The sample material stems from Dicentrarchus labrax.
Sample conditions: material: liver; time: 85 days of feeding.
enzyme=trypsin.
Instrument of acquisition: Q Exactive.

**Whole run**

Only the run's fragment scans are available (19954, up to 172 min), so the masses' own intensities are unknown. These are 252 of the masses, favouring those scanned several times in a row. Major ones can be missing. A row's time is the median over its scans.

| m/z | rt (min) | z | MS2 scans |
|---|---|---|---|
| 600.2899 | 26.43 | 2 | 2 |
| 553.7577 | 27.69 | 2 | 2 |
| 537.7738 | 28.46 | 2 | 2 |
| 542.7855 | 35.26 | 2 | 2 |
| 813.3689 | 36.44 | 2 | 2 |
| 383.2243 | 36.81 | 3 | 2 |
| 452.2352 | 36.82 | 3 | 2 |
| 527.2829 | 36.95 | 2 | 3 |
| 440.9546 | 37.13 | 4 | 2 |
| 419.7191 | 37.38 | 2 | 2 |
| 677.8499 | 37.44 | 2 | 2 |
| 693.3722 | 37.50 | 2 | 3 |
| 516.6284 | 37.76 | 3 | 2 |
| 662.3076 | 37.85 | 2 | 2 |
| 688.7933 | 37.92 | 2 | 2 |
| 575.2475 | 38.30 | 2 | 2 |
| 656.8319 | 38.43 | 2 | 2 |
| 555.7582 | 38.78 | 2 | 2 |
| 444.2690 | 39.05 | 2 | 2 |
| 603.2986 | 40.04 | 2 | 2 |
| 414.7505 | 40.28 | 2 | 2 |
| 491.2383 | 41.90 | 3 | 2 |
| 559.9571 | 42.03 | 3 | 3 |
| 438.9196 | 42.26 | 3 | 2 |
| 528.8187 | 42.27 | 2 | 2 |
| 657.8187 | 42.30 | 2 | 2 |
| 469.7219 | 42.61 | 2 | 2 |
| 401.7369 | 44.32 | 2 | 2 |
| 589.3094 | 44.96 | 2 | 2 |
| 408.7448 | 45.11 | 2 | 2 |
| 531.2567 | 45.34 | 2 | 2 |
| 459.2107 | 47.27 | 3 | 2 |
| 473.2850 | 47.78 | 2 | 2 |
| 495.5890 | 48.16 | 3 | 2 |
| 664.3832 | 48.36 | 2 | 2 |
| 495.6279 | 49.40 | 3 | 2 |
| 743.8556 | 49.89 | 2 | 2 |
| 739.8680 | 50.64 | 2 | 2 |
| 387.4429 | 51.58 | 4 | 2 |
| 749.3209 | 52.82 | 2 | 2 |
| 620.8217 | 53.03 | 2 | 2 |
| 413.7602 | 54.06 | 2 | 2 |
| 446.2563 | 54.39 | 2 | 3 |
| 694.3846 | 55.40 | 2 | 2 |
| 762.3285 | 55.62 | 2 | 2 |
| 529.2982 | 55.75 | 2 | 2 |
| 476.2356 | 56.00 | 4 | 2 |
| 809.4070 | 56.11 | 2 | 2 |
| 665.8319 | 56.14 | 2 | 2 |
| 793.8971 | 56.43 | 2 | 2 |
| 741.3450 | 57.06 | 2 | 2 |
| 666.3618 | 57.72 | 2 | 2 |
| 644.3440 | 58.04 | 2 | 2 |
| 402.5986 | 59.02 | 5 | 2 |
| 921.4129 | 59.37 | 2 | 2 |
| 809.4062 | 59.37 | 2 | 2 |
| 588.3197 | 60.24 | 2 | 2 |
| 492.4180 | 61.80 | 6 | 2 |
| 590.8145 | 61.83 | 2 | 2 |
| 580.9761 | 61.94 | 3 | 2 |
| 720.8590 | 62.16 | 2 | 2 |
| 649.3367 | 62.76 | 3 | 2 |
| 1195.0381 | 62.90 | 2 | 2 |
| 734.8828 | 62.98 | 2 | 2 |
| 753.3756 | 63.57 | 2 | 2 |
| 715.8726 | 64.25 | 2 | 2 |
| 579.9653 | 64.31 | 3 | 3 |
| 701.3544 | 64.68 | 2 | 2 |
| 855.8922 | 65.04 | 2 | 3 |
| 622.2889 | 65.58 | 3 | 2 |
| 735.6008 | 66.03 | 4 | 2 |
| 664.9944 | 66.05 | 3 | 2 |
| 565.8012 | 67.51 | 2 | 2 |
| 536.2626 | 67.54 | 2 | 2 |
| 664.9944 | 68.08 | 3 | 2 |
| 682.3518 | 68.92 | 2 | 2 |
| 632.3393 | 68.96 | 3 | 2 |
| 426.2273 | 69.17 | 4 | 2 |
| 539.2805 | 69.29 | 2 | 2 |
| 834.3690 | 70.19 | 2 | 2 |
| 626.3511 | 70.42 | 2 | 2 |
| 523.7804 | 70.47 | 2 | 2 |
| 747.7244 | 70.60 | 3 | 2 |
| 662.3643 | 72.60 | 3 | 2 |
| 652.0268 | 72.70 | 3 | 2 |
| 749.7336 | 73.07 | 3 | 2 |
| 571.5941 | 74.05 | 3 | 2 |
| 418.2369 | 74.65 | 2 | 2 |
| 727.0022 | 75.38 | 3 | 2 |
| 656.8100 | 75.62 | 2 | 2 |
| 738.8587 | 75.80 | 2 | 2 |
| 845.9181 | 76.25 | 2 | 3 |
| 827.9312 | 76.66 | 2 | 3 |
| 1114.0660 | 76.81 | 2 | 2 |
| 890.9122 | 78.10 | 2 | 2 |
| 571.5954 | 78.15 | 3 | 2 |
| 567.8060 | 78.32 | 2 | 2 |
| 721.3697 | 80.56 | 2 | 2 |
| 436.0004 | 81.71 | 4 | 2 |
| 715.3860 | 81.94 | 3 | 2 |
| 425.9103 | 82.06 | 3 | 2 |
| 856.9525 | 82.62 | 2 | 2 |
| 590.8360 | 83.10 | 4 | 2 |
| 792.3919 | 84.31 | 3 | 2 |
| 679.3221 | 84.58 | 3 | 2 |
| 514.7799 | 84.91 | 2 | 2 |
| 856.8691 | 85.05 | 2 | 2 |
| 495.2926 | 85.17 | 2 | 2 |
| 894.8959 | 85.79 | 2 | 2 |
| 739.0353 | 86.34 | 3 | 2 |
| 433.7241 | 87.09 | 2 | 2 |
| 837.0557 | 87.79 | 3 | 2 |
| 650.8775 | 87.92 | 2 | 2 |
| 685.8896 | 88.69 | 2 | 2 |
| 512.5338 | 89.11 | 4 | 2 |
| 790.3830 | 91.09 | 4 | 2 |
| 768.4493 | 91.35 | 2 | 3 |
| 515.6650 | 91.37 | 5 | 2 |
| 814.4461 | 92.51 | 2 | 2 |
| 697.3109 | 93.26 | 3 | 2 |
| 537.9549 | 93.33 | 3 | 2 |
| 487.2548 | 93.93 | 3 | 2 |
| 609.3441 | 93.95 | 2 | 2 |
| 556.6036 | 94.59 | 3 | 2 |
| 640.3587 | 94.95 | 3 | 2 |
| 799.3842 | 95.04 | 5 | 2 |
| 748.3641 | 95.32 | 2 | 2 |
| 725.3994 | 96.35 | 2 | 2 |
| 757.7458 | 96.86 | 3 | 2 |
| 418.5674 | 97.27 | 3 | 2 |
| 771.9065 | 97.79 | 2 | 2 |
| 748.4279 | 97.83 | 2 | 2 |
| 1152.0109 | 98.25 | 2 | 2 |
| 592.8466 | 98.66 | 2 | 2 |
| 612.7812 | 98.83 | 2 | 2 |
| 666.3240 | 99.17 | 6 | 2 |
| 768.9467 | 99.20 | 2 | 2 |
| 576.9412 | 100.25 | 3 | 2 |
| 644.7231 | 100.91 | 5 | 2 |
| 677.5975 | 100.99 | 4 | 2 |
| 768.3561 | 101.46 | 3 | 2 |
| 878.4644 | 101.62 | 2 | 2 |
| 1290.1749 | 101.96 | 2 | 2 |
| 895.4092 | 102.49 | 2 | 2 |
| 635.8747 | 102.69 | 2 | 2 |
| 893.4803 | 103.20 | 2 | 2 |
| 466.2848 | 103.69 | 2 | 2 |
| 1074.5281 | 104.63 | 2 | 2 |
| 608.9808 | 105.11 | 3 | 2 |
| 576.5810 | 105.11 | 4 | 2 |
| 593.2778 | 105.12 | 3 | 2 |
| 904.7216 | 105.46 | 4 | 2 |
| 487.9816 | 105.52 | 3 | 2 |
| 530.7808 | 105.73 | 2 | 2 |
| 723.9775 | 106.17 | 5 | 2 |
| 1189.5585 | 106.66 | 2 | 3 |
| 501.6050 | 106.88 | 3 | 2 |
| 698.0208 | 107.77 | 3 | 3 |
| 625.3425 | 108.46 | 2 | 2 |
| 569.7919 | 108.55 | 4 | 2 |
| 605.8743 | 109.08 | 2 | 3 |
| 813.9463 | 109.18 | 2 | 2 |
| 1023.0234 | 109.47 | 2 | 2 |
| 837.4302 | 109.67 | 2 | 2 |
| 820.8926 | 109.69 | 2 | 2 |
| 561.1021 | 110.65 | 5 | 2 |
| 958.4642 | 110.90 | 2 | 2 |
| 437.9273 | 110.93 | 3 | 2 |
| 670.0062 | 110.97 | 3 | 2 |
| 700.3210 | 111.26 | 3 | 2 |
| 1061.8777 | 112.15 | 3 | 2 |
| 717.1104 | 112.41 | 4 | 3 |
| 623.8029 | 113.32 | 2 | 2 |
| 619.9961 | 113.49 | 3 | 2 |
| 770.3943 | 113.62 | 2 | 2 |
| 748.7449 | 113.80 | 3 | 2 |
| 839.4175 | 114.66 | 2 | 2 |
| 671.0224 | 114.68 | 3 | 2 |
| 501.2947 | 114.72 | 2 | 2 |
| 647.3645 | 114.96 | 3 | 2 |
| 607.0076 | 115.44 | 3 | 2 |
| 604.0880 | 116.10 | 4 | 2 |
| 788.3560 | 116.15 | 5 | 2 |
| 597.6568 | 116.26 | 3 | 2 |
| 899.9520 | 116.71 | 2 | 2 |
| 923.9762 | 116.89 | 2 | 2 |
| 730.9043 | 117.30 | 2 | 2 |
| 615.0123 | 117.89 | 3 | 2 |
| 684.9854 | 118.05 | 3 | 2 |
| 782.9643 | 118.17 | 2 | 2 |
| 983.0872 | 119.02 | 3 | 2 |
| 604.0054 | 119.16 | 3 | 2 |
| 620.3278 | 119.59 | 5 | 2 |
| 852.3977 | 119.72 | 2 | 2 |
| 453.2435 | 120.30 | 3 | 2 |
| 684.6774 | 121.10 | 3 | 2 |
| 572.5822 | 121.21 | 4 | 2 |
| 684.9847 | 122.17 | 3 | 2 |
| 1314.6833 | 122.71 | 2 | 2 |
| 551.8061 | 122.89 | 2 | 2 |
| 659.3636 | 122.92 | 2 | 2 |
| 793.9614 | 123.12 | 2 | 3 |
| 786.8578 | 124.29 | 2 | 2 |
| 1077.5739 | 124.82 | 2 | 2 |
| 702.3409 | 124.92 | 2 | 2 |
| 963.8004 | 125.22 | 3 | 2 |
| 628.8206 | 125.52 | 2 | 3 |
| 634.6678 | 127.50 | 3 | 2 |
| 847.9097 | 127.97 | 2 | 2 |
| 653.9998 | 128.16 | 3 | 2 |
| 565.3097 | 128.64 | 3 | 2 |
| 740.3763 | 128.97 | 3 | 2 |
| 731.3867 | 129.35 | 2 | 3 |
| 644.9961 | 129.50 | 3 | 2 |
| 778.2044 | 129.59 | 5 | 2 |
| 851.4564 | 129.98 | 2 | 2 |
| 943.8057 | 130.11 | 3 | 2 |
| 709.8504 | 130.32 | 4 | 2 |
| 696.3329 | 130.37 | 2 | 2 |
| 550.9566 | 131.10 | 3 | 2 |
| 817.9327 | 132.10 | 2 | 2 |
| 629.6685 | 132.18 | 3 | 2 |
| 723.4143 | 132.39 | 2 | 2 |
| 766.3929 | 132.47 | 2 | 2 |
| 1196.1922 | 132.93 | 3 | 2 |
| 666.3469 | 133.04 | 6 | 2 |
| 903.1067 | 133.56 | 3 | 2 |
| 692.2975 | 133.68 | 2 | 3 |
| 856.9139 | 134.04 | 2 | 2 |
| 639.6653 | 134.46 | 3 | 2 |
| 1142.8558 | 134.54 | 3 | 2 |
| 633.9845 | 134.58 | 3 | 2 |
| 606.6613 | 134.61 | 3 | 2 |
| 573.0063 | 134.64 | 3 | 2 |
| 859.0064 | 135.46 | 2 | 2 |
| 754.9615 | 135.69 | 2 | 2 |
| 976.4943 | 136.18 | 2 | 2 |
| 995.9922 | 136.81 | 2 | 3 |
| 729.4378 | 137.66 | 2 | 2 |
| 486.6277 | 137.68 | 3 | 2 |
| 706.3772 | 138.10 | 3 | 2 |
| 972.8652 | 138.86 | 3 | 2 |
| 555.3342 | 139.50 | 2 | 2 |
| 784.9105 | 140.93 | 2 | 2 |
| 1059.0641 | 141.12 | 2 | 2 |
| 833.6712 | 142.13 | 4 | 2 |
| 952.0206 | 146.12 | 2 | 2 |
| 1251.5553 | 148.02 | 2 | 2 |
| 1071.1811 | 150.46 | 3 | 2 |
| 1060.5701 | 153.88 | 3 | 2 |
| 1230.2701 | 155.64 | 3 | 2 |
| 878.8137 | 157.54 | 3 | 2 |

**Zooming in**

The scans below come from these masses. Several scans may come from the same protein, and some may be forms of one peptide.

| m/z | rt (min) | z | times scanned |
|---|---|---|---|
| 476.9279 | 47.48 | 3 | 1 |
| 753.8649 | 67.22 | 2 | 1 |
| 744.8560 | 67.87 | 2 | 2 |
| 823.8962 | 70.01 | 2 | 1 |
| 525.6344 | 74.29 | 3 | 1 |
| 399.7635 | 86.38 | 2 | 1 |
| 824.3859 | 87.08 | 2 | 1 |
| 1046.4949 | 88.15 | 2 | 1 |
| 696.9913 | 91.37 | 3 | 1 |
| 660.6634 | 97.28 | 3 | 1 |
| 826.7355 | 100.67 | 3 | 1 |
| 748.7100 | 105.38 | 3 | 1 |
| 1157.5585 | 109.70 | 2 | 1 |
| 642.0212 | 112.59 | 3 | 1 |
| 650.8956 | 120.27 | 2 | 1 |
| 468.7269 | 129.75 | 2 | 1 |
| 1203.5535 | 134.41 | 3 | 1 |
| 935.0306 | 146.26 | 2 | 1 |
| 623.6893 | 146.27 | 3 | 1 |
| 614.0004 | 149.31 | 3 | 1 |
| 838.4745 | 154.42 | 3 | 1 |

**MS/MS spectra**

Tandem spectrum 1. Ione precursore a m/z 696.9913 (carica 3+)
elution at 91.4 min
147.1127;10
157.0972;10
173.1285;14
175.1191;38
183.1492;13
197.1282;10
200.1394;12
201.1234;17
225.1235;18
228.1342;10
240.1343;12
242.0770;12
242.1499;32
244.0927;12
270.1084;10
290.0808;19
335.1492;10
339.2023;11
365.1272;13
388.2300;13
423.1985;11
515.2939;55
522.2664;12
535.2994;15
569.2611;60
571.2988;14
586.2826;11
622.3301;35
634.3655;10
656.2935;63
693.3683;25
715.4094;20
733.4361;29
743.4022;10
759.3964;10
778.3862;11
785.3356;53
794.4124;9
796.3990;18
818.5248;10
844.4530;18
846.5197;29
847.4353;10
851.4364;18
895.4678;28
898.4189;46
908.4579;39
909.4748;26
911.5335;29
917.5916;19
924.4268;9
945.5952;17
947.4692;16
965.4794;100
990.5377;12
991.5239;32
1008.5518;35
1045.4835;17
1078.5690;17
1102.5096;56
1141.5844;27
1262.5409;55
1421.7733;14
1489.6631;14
Fragment assignments:
175.12,y_1 +R
335.15,y_2 +C(+57.02)
569.26,y_4 +PH
656.29,y_5 +S
785.34,y_6 +E
898.42,y_7 +L
1045.48,y_8 +F
1102.51,y_9 +G
1262.54,y_10 +C(+57.02)
1489.66,y_12 +NL
242.15,b_2 +LQ
225.12,b_2-NH3
365.13,internal C(+57.02)GF
Sequence: LQDSGVNLC(+57.02)GFLESPHC(+57.02)R
Est. probability: 99%

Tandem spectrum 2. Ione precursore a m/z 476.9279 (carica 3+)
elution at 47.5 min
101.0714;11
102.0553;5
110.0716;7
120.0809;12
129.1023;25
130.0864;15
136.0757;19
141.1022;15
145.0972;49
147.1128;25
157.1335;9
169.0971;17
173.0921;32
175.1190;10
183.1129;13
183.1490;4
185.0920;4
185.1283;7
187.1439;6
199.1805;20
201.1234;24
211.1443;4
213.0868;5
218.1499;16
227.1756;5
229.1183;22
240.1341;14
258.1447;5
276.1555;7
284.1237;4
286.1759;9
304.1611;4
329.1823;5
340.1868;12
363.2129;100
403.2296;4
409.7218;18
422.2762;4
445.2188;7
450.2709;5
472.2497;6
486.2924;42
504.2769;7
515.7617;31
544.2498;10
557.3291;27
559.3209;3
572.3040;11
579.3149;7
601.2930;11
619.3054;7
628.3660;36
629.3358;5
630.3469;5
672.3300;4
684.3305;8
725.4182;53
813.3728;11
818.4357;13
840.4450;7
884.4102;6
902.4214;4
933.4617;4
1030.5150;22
Fragment assignments:
147.11,y_1 +K
218.15,y_2 +A
818.44,y_7
409.72,y_7^2+
933.46,y_8 +D
1030.52,y_9 +P
515.76,y_9^2+
572.30,y_10^2+ +L
173.09,b_2 +TA
286.18,b_3 +I
129.10,y_1-H2O
130.09,y_1-NH3
201.12,y_2-NH3
329.18,y_3-H2O
145.10,a_2
472.25,internal DSRL
684.33,internal PDSRLD
102.06,imm(E)
Sequence: TAILPDSRLDEAK
Est. probability: 99%

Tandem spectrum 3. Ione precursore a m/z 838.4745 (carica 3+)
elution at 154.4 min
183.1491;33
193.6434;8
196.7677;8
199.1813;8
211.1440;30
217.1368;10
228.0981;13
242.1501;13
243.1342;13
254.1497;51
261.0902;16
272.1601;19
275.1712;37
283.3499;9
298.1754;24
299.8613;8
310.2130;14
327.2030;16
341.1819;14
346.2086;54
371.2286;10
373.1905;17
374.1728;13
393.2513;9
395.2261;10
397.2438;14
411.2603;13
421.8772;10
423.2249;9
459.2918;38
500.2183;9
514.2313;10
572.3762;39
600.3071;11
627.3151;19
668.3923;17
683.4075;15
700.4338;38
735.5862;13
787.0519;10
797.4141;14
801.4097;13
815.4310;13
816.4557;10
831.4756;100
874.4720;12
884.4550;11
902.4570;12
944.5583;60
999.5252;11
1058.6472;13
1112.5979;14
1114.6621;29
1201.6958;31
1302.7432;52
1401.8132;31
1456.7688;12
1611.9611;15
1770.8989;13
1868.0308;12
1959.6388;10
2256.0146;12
Fragment assignments:
275.17,y_3 +GAK
346.21,y_4 +A
459.29,y_5 +L
572.38,y_6 +L
700.43,y_7 +Q
831.48,y_8 +M
944.56,y_9 +I
1114.66,y_11 +GL
1201.70,y_12 +S
1302.74,y_13 +T
1401.81,y_14 +V
1611.96,y_16 +PI
272.16,b_3 +GTL
815.43,b_8
902.46,b_9 +S
999.53,b_10 +P
1112.60,b_11 +I
1456.77,b_15
683.41,y_7-NH3
254.15,b_3-H2O
514.23,b_5-H2O
627.32,b_6-H2O
797.41,b_8-H2O
884.46,b_9-H2O
874.47,a_9
183.15,internal PI-CO
211.14,internal PI
242.15,internal QL
243.13,internal EL
261.09,internal ME
298.18,internal ISP
310.21,internal PIV
371.23,internal LGIS
373.19,internal IMQ
374.17,internal LME
397.24,internal SPIV
411.26,internal ISPI
Sequence: GTLMELGISPIVTSGLIMQLLAGAK
Est. probability: 99%

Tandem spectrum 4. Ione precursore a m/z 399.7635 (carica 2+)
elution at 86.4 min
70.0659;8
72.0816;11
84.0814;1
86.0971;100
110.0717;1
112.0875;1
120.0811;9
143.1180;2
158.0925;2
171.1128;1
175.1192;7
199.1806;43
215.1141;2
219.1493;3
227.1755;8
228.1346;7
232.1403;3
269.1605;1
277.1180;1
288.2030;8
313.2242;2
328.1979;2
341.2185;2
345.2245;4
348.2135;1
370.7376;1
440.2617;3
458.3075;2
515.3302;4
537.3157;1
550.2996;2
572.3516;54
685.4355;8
Fragment assignments:
175.12,y_1 +R
232.14,y_2 +G
345.22,y_3 +L
458.31,y_4 +L
515.33,y_5 +G
572.35,y_6 +G
685.44,y_7 +L
227.18,b_2 +LL
341.22,b_4 +GG
158.09,y_1-NH3
215.11,y_2-NH3
328.20,y_3-NH3
199.18,a_2
313.22,a_4
143.12,internal LG-CO
171.11,internal LG
228.13,internal LGG
86.10,imm(L/I)
112.09,imm(R-NH3)
Sequence: LLGGLLGR
Est. probability: 98%

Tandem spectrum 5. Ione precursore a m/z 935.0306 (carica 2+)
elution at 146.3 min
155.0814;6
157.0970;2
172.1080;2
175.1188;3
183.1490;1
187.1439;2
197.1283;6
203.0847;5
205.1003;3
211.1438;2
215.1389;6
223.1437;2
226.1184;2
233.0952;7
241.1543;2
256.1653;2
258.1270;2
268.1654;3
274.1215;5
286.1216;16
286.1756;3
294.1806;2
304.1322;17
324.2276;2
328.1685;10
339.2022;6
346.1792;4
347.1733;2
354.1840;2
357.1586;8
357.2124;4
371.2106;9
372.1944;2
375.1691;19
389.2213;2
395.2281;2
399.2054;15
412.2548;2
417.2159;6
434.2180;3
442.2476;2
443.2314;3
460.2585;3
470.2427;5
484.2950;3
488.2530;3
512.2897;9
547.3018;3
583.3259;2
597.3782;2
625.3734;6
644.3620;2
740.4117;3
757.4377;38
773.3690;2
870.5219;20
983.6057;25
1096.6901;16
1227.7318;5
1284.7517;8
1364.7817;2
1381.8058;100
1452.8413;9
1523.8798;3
Fragment assignments:
175.12,y_1 +R
434.22,y_3 +MQ
547.30,y_4 +I
757.44,y_6 +PI
870.52,y_7 +L
983.61,y_8 +I
1096.69,y_9 +I
1227.73,y_10 +M
1284.75,y_11 +G
1381.81,y_12 +P
1452.84,y_13 +A
1523.88,y_14 +A
215.14,b_2 +IT
346.18,b_3 +M
417.22,b_4 +A
488.25,b_5 +A
773.37,b_8 +PGM
740.41,y_6-NH3
1364.78,y_12-NH3
197.13,b_2-H2O
328.17,b_3-H2O
399.21,b_4-H2O
470.24,b_5-H2O
187.14,a_2
389.22,a_4
460.26,a_5
155.08,internal PG
183.15,internal LP-CO
203.08,internal MA
205.10,internal TM-CO
211.14,internal LP
226.12,internal APG
233.10,internal TM
274.12,internal MAA
286.12,internal PGM
304.13,internal TMA
324.23,internal ILP
357.16,internal APGM
375.17,internal TMAA
512.29,internal PGMII
583.33,internal PIIMQ
625.37,internal PGMIIL
Sequence: ITMAAPGMIILPIIMQR
Est. probability: 99%

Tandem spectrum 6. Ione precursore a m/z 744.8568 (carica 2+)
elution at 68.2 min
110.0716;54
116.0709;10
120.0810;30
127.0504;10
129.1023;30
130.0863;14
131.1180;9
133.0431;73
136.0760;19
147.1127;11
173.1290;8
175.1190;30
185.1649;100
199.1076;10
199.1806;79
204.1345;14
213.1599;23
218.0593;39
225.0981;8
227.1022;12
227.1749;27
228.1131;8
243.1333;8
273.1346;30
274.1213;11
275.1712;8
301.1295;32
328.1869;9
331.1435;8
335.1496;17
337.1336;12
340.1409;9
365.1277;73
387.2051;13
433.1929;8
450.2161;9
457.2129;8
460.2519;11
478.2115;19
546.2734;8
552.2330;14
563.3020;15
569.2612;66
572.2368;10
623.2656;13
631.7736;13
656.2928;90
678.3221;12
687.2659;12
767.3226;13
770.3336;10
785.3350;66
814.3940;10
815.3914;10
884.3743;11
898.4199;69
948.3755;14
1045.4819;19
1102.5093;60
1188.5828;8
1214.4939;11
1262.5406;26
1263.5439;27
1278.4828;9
Fragment assignments:
175.12,y_1 +R
335.15,y_2 +C(+57.02)
569.26,y_4 +PH
656.29,y_5 +S
785.34,y_6 +E
898.42,y_7 +L
1045.48,y_8 +F
1102.51,y_9 +G
1262.54,y_10 +C(+57.02)
631.77,y_10^2+
227.17,b_2 +LL
387.21,b_3 +C(+57.02)
552.23,y_4-NH3
767.32,y_6-H2O
623.27,y_10-NH3^2+
199.18,a_2
218.06,internal C(+57.02)G
243.13,internal LE
274.12,internal LC(+57.02)
331.14,internal LC(+57.02)G
365.13,internal C(+57.02)GF
478.21,internal LC(+57.02)GF
110.07,imm(H)
120.08,imm(F)
133.04,imm(C(cam))
1263.54,y_10 M+1
Sequence: LLC(+57.02)GFLESPHC(+57.02)R
Est. probability: 99%
Probable co-eluting peptide: HYGPGWLSMANAGK (2+, m/z 744.86): y_1 147.11, y_2 204.13, y_3 275.17, b_2 301.13, y_5 460.25, y_7 678.32, y_12 1188.58

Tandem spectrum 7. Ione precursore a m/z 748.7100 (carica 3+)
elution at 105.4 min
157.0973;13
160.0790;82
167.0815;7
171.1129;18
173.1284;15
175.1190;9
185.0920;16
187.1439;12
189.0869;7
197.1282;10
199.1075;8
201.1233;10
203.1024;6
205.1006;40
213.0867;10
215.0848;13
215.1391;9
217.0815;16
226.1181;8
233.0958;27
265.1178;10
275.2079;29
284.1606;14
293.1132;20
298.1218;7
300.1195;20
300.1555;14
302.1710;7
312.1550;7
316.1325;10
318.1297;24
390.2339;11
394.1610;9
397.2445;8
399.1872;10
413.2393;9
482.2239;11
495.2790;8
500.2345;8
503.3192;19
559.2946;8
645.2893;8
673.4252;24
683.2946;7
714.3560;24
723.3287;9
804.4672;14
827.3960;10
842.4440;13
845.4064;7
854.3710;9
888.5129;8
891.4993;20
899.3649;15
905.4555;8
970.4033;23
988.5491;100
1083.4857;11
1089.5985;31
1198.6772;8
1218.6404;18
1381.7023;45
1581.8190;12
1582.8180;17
Fragment assignments:
275.21,y_2 +KK
390.23,y_3 +D
503.32,y_4 +L
673.43,y_6 +GL
804.47,y_7 +M
891.50,y_8 +S
988.55,y_9 +P
1089.60,y_10 +T
1218.64,y_11 +E
1381.70,y_12 +Y
1581.82,y_14 +SI
233.10,b_2 +MT
215.08,b_2-H2O
316.13,b_3-H2O
645.29,b_6-H2O
845.41,b_8-H2O
205.10,a_2
157.10,internal PS-CO
167.08,internal PS-H2O
171.11,internal GL
173.13,internal LS-CO
185.09,internal PS
187.14,internal TL-CO
189.09,internal TD-CO
197.13,internal TL-H2O
199.11,internal TP
201.12,internal LS
203.10,internal TT
215.14,internal TL
217.08,internal TD
265.12,internal YE-CO
284.16,internal TLS-H2O
293.11,internal YE
300.12,internal TTD-H2O
302.17,internal TLS
318.13,internal TTD
394.16,internal YET
1582.82,y_14 M+1
Sequence: MTTDTLSIYETPSMGLLDKK
Est. probability: 99%

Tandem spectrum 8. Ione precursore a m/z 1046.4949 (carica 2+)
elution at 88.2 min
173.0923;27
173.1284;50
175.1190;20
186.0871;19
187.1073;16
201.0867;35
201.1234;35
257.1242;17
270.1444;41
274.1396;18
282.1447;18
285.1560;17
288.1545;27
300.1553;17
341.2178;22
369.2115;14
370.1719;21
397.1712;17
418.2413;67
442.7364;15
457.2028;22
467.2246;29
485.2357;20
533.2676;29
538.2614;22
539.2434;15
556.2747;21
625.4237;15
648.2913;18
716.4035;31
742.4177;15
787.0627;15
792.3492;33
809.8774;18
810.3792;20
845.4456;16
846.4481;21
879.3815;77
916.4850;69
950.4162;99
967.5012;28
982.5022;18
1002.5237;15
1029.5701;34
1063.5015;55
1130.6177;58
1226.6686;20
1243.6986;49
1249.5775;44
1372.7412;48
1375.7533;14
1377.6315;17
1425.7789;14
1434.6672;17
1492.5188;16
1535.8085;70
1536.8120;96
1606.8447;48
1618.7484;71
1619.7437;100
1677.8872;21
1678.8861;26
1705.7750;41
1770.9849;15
Fragment assignments:
175.12,y_1 +R
418.24,y_4 +GSV
533.27,y_5 +D
648.29,y_6 +D
792.35,y_8 +GS
879.38,y_9 +S
950.42,y_10 +A
1063.50,y_11 +L
1249.58,y_12 +W
1377.63,y_13 +Q
1434.67,y_14 +G
1618.75,y_16 +PS
809.88,y_16^2+
1705.78,y_17 +S
201.12,b_2 +SI
288.15,b_3 +S
270.14,b_3-H2O
369.21,b_4-H2O
173.13,a_2
274.14,internal SVS
370.17,internal PSGQ
810.38,y_16^2+ M+1
1619.74,y_16 M+1
Sequence: SISVSPSGQWLASGSDDGSVR
Est. probability: 90%
Probable co-eluting peptide: EAVNAAYELTLAEGNRLEK (2+, m/z 1046.04): b_2 201.09, b_3 300.16, b_5 485.24, b_6 556.27, y_6 716.40, y_7 845.45, y_8 916.49, y_9 1029.57, y_10 1130.62, y_11 1243.70, y_12 1372.74, y_13 1535.81, y_14 1606.84, y_15 1677.89

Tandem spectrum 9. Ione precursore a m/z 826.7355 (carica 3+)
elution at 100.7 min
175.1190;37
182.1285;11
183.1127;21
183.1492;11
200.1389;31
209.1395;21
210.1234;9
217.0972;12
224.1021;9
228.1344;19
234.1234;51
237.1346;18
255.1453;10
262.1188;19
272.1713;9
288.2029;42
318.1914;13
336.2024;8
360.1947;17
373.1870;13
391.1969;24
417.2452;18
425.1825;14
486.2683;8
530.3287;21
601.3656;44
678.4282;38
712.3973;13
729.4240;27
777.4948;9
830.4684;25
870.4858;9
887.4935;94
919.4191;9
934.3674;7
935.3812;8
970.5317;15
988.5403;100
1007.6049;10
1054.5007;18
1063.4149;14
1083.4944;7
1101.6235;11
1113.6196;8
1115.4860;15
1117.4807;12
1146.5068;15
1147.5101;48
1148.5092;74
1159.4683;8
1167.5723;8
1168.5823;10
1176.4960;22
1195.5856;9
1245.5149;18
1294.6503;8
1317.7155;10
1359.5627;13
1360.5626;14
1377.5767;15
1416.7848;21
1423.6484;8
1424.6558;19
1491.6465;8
Fragment assignments:
175.12,y_1 +R
288.20,y_2 +L
417.25,y_3 +E
530.33,y_4 +L
601.37,y_5 +A
729.42,y_6 +Q
830.47,y_7 +T
887.49,y_8 +G
988.54,y_9 +T
1101.62,y_10 +L
262.12,b_2 +NF
425.18,b_3 +Y
934.37,b_7
1063.41,b_8 +E
1176.50,b_9 +L
1377.58,b_11 +SN
712.40,y_6-NH3
970.53,y_9-H2O
1159.47,b_9-NH3
1245.51,b_10-H2O
1359.56,b_11-H2O
234.12,a_2
200.14,internal NL-CO
228.13,internal NL
1360.56,b_11-H2O M+1
Sequence: NFYNEHEELSNLTGTQALELR
Est. probability: 99%

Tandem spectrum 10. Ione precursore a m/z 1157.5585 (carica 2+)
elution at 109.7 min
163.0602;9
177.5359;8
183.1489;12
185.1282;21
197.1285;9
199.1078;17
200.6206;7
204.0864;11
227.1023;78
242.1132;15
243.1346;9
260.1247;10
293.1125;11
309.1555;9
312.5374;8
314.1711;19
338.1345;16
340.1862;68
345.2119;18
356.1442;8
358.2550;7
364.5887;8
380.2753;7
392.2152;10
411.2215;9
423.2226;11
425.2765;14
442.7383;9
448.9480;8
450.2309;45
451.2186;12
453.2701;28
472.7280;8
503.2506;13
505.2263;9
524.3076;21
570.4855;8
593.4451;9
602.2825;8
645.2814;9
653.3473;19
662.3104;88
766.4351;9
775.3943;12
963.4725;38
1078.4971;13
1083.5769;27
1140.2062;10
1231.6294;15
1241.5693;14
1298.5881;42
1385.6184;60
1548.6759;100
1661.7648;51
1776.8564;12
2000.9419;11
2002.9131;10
Fragment assignments:
450.23,y_4
662.31,y_6 +PD
775.39,y_7 +L
963.47,y_9 +ST
1078.50,y_10 +D
1241.57,y_11 +Y
1298.59,y_12 +G
1385.62,y_13 +S
1548.68,y_14 +Y
1661.76,y_15 +I
2000.94,y_18 +PEI
185.13,b_2 +AI
314.17,b_3 +E
411.22,b_4 +P
653.35,b_6 +EI
766.44,b_7 +I
645.28,y_6-NH3
199.11,internal EP-CO
227.10,internal EP
243.13,internal IE
338.13,internal EPE-H2O
340.19,internal IEP
356.14,internal EPE
453.27,internal PEII
Sequence: AIEPEIIYSGYDSTLPDTSSR
Est. probability: 98%

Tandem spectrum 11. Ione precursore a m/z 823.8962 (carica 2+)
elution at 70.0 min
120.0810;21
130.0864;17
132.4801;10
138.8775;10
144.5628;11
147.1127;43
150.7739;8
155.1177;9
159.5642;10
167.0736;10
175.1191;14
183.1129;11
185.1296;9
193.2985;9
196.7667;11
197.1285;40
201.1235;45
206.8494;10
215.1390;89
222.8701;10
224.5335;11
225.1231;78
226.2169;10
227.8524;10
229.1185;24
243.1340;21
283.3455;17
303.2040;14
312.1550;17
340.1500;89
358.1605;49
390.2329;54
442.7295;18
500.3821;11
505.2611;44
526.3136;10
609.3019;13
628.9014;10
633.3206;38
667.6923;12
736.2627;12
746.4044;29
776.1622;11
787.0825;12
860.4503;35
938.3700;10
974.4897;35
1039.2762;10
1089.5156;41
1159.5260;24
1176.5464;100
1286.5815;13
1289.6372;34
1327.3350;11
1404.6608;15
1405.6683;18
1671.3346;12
Fragment assignments:
147.11,y_1 +K
303.20,y_3 +GV
390.23,y_4 +S
505.26,y_5 +D
633.32,y_6 +Q
746.40,y_7 +L
860.45,y_8 +N
974.49,y_9 +N
1089.52,y_10 +D
1176.55,y_11 +S
1289.64,y_12 +L
1404.66,y_13 +D
243.13,b_2 +EL
358.16,b_3 +D
130.09,y_1-NH3
1159.53,y_11-NH3
225.12,b_2-H2O
340.15,b_3-H2O
215.14,a_2
183.11,internal LS-H2O
201.12,internal LS
229.12,internal LD
1405.67,y_13 M+1
Sequence: ELDLSDNNLQDSGVK
Est. probability: 99%

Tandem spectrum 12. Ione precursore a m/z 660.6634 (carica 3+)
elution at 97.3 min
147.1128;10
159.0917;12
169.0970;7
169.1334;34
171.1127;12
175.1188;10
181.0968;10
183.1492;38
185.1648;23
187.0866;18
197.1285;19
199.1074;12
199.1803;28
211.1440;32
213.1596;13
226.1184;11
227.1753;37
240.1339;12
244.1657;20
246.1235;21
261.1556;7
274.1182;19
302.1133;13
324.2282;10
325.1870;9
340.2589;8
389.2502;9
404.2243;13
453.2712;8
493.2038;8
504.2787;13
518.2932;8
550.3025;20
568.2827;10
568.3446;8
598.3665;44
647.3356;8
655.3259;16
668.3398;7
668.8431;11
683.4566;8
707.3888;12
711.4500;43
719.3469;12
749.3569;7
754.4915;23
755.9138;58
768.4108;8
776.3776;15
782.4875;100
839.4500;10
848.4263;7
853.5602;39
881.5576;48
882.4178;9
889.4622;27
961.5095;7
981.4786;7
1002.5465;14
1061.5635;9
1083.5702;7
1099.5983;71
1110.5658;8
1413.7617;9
Fragment assignments:
175.12,y_1 +R
655.33,y_6
768.41,y_7 +L
1110.57,y_10 +NDL
668.34,y_12^2+ +PQ
213.16,b_2 +LV
185.16,a_2
159.09,imm(W)
668.84,y_12^2+ M+1
Sequence: LVDWMPQNDLLGHANTR
Est. probability: 90%

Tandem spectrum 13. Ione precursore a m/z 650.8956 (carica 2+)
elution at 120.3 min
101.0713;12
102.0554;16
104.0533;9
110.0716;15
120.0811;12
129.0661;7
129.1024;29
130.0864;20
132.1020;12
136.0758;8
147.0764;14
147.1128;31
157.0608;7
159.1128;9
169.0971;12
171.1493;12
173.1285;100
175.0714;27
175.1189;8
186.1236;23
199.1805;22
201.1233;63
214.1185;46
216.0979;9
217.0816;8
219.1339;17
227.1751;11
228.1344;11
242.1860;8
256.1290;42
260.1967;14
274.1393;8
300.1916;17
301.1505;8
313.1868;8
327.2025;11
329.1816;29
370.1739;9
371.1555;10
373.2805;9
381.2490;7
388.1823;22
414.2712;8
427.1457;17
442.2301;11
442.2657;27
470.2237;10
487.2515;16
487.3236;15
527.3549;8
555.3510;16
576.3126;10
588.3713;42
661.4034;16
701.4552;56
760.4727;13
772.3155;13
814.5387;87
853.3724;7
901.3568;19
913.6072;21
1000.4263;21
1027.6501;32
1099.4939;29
Fragment assignments:
147.11,y_1 +K
260.20,y_2 +I
373.28,y_3 +L
487.32,y_4 +N
588.37,y_5 +T
701.46,y_6 +L
814.54,y_7 +L
913.61,y_8 +V
1027.65,y_9 +N
175.07,b_2 +SS
274.14,b_3 +V
388.18,b_4 +N
487.25,b_5 +V
129.10,y_1-H2O
130.09,y_1-NH3
242.19,y_2-H2O
555.35,y_10-NH3^2+
157.06,b_2-H2O
256.13,b_3-H2O
370.17,b_4-H2O
371.16,b_4-NH3
470.22,b_5-NH3
147.08,a_2
186.12,internal VN-CO
199.18,internal LL-CO
214.12,internal VN
216.10,internal TN
227.18,internal LL
228.13,internal NL
301.15,internal SVN
313.19,internal VNV
327.20,internal NVL
329.18,internal LTN
442.27,internal LLTN
Sequence: SSVNVLLTNLIK
Est. probability: 99%

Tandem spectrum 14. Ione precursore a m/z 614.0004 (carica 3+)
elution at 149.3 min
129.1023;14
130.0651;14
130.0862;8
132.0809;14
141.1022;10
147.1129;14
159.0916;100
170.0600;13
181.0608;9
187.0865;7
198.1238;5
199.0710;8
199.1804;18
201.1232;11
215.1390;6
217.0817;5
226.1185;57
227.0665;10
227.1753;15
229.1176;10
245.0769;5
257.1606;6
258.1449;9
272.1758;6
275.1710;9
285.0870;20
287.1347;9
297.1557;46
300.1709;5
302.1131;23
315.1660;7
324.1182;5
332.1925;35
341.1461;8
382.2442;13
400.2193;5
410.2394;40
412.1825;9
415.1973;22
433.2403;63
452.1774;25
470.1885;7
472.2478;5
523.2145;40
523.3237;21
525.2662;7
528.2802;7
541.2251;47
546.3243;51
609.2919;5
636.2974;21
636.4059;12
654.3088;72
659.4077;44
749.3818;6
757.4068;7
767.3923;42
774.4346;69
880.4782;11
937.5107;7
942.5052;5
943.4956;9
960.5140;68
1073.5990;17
Fragment assignments:
147.11,y_1 +K
275.17,y_2 +Q
332.19,y_3 +G
433.24,y_4 +T
546.32,y_5 +L
659.41,y_6 +I
774.43,y_7 +D
960.51,y_8 +W
1073.60,y_9 +I
245.08,b_2 +ED
470.19,b_4 +PQ
541.23,b_5 +A
654.31,b_6 +I
767.39,b_7 +I
880.48,b_8 +I
129.10,y_1-H2O
130.09,y_1-NH3
257.16,y_2-H2O
258.14,y_2-NH3
315.17,y_3-NH3
757.41,y_7-NH3
942.51,y_8-H2O
943.50,y_8-NH3
472.25,y_8-NH3^2+
227.07,b_2-H2O
324.12,b_3-H2O
452.18,b_4-H2O
523.21,b_5-H2O
636.30,b_6-H2O
749.38,b_7-H2O
217.08,a_2
198.12,internal PQ-CO
199.18,internal II-CO
201.12,internal DI-CO
215.14,internal LT
226.12,internal PQ
227.18,internal II
229.12,internal DI
272.18,internal IW-CO
287.13,internal TGQ
297.16,internal PQA
300.17,internal IW
302.11,internal WD
341.15,internal DPQ
400.22,internal LTGQ
410.24,internal PQAI
412.18,internal DPQA
415.20,internal IWD
523.32,internal PQAII
528.28,internal IIWD
636.41,internal PQAIII
159.09,imm(W)
Sequence: EDPQAIIIWDILTGQK
Est. probability: 99%

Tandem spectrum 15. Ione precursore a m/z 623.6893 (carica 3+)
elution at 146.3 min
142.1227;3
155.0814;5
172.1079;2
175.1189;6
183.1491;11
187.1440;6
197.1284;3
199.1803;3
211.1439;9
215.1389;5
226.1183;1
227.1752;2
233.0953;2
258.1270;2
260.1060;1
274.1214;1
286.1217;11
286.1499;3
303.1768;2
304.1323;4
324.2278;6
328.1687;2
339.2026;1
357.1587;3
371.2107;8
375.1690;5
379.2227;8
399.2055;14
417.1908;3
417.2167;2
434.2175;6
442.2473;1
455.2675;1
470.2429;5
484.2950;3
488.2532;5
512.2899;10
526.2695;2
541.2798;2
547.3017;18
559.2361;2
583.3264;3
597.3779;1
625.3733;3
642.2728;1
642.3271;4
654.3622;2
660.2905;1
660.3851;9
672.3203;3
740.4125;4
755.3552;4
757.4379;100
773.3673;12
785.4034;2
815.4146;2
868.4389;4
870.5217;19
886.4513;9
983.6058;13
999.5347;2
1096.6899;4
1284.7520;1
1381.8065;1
Same neutral mass as scan 5, in a different charge state and at about the same time. Recurring here: scan 5's y_3, y_4, y_6, y_7, y_8, y_9, y_11 and y_12.
Fragment assignments:
175.12,y_1 +R
303.18,y_2 +Q
434.22,y_3 +M
547.30,y_4 +I
660.39,y_5 +I
757.44,y_6 +P
379.22,y_6^2+
870.52,y_7 +L
983.61,y_8 +I
1096.69,y_9 +I
1284.75,y_11 +GM
1381.81,y_12 +P
215.14,b_2 +IT
417.22,b_4 +MA
488.25,b_5 +A
642.33,b_7 +PG
773.37,b_8 +M
886.45,b_9 +I
999.53,b_10 +I
286.15,y_2-NH3
417.19,y_3-NH3
740.41,y_6-NH3
197.13,b_2-H2O
328.17,b_3-H2O
399.21,b_4-H2O
470.24,b_5-H2O
755.36,b_8-H2O
868.44,b_9-H2O
187.14,a_2
155.08,internal PG
183.15,internal LP-CO
199.18,internal II-CO
211.14,internal LP
226.12,internal APG
227.18,internal II
233.10,internal TM
260.11,internal MQ
274.12,internal MAA
286.12,internal PGM
304.13,internal TMA
324.23,internal ILP
357.16,internal APGM
375.17,internal TMAA
455.27,internal PIIM
512.29,internal PGMII
583.33,internal PIIMQ
625.37,internal PGMIIL
Sequence: ITMAAPGMIILPIIMQR
Est. probability: 99%

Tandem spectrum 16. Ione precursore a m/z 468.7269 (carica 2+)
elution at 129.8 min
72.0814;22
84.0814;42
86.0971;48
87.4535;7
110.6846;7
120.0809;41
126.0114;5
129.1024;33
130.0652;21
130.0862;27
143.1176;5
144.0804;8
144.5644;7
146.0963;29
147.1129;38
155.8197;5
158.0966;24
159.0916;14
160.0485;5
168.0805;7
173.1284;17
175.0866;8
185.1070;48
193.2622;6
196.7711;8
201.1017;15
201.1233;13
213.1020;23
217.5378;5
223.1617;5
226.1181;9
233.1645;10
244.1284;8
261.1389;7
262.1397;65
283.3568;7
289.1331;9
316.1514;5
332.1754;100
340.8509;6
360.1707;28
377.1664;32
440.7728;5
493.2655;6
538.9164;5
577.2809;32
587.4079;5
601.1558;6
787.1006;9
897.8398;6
Fragment assignments: -
Sequence: unidentified

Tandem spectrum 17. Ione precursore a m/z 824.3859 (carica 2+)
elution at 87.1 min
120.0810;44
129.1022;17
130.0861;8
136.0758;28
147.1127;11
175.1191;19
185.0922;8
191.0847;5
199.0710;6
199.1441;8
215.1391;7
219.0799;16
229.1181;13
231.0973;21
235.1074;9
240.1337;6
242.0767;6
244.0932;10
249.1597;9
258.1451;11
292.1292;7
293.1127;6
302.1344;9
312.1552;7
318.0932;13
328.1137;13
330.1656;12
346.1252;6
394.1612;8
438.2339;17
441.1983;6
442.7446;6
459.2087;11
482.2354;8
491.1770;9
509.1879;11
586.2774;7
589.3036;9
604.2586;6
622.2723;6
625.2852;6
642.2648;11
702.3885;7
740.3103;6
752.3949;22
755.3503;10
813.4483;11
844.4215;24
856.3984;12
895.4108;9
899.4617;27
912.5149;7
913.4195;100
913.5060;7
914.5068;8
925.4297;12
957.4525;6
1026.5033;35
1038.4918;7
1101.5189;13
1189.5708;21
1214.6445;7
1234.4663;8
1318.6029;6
Fragment assignments:
175.12,y_1 +R
482.24,y_4 +GSY
642.26,y_5 +C(+57.02)
755.35,y_6 +I
856.40,y_7 +T
913.42,y_8 +G
1026.50,y_9 +I
1189.57,y_10 +Y
1318.60,y_11 +E
229.12,b_2 +ID
330.17,b_3 +T
459.21,b_4 +E
622.27,b_5 +Y
895.41,y_8-H2O
586.28,y_10-H2O^2+
312.16,b_3-H2O
441.20,b_4-H2O
604.26,b_5-H2O
328.11,internal DTE-H2O
346.13,internal DTE
394.16,internal TEY
509.19,internal DTEY
136.08,imm(Y)
Sequence: IDTEYIGTIC(+57.02)GSYR
Est. probability: 99%

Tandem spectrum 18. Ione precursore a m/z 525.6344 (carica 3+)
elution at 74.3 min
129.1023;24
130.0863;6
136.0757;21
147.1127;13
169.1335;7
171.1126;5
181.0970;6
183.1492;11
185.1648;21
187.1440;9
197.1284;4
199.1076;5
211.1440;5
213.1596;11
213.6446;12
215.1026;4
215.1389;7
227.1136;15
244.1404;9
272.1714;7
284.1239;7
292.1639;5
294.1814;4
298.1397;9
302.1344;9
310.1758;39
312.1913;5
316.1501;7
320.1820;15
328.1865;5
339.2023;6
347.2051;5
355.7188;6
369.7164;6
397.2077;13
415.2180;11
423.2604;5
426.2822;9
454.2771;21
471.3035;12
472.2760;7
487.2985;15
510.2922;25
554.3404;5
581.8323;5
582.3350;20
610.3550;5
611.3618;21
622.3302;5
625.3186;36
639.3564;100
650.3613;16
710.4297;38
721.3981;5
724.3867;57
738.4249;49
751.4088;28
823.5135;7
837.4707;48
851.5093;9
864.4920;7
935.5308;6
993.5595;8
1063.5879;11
Fragment assignments:
147.11,y_1 +K
310.18,y_2 +Y
423.26,y_3 +I
510.29,y_4 +S
625.32,y_5 +D
724.39,y_6 +V
837.47,y_7 +I
993.56,y_9 +GV
244.14,b_2 +SR
454.28,b_4 +PL
582.34,b_5 +Q
639.36,b_6 +G
320.18,b_6^2+
738.42,b_7 +V
369.72,b_7^2+
851.51,b_8 +I
129.10,y_1-H2O
130.09,y_1-NH3
292.16,y_2-H2O
227.11,b_2-NH3
622.33,b_6-NH3
721.40,b_7-NH3
426.28,a_4
554.34,a_5
611.36,a_6
710.43,a_7
823.51,a_8
183.15,internal PL-CO
185.16,internal VI-CO
211.14,internal PL
213.16,internal VI
215.10,internal VD
284.12,internal VDS-H2O
298.14,internal DSI-H2O
302.13,internal VDS
316.15,internal DSI
328.19,internal IVD
339.20,internal PLQ
415.22,internal IVDS
136.08,imm(Y)
Sequence: SRPLQGVIVDSIYK
Est. probability: 99%

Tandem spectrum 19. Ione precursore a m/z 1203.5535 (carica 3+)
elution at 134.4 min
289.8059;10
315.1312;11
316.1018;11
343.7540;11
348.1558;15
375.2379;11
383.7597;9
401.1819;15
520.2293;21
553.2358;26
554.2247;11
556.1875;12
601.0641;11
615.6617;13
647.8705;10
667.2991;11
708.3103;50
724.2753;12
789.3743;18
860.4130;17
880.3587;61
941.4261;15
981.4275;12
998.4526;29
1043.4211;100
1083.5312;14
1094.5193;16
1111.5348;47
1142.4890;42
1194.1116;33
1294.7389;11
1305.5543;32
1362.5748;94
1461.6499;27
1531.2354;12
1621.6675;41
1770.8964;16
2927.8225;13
Fragment assignments: -
Sequence: no confident match

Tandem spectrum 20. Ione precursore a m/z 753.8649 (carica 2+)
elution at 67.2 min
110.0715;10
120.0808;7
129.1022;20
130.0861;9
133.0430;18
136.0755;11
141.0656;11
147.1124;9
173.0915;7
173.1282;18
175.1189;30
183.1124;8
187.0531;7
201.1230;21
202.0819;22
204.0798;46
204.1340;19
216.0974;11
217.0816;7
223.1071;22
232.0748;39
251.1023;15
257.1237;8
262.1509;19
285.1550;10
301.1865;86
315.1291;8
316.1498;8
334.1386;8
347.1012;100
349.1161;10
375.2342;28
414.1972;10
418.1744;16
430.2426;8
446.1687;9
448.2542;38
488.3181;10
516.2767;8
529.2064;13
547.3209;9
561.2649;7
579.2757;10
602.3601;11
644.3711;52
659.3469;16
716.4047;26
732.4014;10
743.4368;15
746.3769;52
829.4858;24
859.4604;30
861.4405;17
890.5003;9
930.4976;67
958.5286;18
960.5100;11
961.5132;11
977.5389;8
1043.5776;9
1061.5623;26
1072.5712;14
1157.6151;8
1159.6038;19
Fragment assignments:
147.11,y_1 +K
204.13,y_2 +G
301.19,y_3 +P
448.25,y_4 +F
547.32,y_5 +V
732.40,y_7 +GQ
861.44,y_8 +E
960.51,y_9 +V
1061.56,y_10 +T
232.07,b_2 +C(+57.02)A
347.10,b_3 +D
446.17,b_4 +V
129.10,y_1-H2O
130.09,y_1-NH3
430.24,y_4-H2O
529.21,b_5-H2O
133.04,a_1
204.08,a_2
418.17,a_4
285.16,internal GQV
315.13,internal EGQ
316.15,internal DVT
414.20,internal VEGQ
120.08,imm(F)
961.51,y_9 M+1
Sequence: C(+57.02)ADVTVEGQVFPGK
Est. probability: 99%

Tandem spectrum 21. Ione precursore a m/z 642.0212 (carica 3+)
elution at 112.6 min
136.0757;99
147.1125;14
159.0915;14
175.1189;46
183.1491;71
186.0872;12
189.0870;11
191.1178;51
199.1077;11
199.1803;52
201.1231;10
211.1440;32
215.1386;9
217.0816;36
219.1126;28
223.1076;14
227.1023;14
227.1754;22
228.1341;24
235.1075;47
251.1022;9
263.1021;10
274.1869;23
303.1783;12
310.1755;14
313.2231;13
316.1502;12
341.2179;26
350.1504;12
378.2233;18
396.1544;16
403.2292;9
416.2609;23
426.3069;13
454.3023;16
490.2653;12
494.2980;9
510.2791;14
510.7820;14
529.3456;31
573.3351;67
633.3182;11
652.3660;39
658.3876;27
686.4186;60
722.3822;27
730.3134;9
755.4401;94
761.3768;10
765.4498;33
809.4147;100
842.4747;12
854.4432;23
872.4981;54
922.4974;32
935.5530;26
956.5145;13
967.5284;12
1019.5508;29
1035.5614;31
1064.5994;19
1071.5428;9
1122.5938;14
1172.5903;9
Fragment assignments:
175.12,y_1 +R
303.18,y_2 +Q
416.26,y_3 +I
529.35,y_4 +I
658.39,y_5 +E
755.44,y_6 +P
378.22,y_6^2+
842.47,y_7 +S
956.51,y_8 +N
1071.54,y_9 +D
1172.59,y_10 +T
227.18,b_2 +LL
341.22,b_4 +GG
454.30,b_5 +L
199.18,a_2
313.22,a_4
426.31,a_5
228.13,internal LGG
Sequence: LLGGLLGQTDNSPEIIQR
Est. probability: 65%
Other possibilities: LLGGLLGQTDNSPEILQR (35%)
Probable co-eluting peptide: SEVISC(+57.02)IFSLK (2+, m/z 641.84): y_1 147.11, b_2 217.08, b_3 316.15, y_4 494.30, y_7 854.44, y_8 967.53

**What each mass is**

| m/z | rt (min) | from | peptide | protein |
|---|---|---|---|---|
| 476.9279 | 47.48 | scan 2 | TAILPDSRLDEAK | sfxn2 |
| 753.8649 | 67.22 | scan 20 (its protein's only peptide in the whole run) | C(+57.02)ADVTVEGQVFPGK | LRP chaperone MESD (A0A8C4DIJ3) (rests on one peptide) |
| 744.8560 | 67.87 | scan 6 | LLC(+57.02)GFLESPHC(+57.02)R | NACHT, LRR and PYD domains-containing protein 12 (A0A8C4HEG7) |
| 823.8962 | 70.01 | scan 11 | ELDLSDNNLQDSGVK | NACHT, LRR and PYD domains-containing protein 12 (A0A8C4HEG7) |
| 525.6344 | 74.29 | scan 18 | SRPLQGVIVDSIYK | fga |
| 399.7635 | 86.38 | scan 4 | LLGGLLGR | a variant or close relative of NACHT, LRR and PYD domains-containing protein 12 (A0A8C4HEG7) |
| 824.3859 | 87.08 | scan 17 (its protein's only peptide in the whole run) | IDTEYIGTIC(+57.02)GSYR | polb (rests on one peptide) |
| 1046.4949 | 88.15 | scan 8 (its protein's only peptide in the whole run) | SISVSPSGQWLASGSDDGSVR | BOP1 (rests on one peptide) |
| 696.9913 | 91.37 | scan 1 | LQDSGVNLC(+57.02)GFLESPHC(+57.02)R | a variant or close relative of NACHT, LRR and PYD domains-containing protein 12 (A0A8C4HEG7) |
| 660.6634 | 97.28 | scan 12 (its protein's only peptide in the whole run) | LVDWMPQNDLLGHANTR | ugt8 (rests on one peptide) |
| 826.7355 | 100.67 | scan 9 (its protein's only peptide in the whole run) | NFYNEHEELSNLTGTQALELR | ddx42 (rests on one peptide) |
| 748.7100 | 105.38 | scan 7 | MTTDTLSIYETPSMGLLDKK | EIF3B |
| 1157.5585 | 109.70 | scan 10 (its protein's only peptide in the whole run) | AIEPEIIYSGYDSTLPDTSSR | Glucocorticoid receptor (A0A8C4GKP9) (rests on one peptide) |
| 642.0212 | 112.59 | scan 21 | LLGGLLGQTDNSPEIIQR (I or L uncertain) | NACHT, LRR and PYD domains-containing protein 12 (A0A8C4HEG7) |
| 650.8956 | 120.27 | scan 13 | SSVNVLLTNLIK | NACHT, LRR and PYD domains-containing protein 12 (A0A8C4HEG7) |
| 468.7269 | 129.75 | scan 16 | no label | - |
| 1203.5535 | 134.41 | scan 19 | no label | - |
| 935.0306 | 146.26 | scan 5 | ITMAAPGMIILPIIMQR | sfxn2 |
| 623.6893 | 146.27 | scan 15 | ITMAAPGMIILPIIMQR | sfxn2 |
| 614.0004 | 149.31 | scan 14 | EDPQAIIIWDILTGQK | EIF3B |
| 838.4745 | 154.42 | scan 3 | GTLMELGISPIVTSGLIMQLLAGAK | SEC61AL1 |

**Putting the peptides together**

- Scans 1, 4, 6, 11, 13 and 21: 6 peptides of NACHT, LRR and PYD domains-containing protein 12 (A0A8C4HEG7) or of its close relatives.
- Scans 2, 5 and 15: 2 peptides of Sidoreflexin (sfxn2, A0A8C4INY6). These scans cover residues 33-45 and 231-247 of its 320 residues.
- Scans 7 and 14: 2 peptides of Eukaryotic translation initiation factor 3 subunit B (EIF3B, A0A8C4FBR0). These scans cover residues 266-281 and 308-327 of its 680 residues.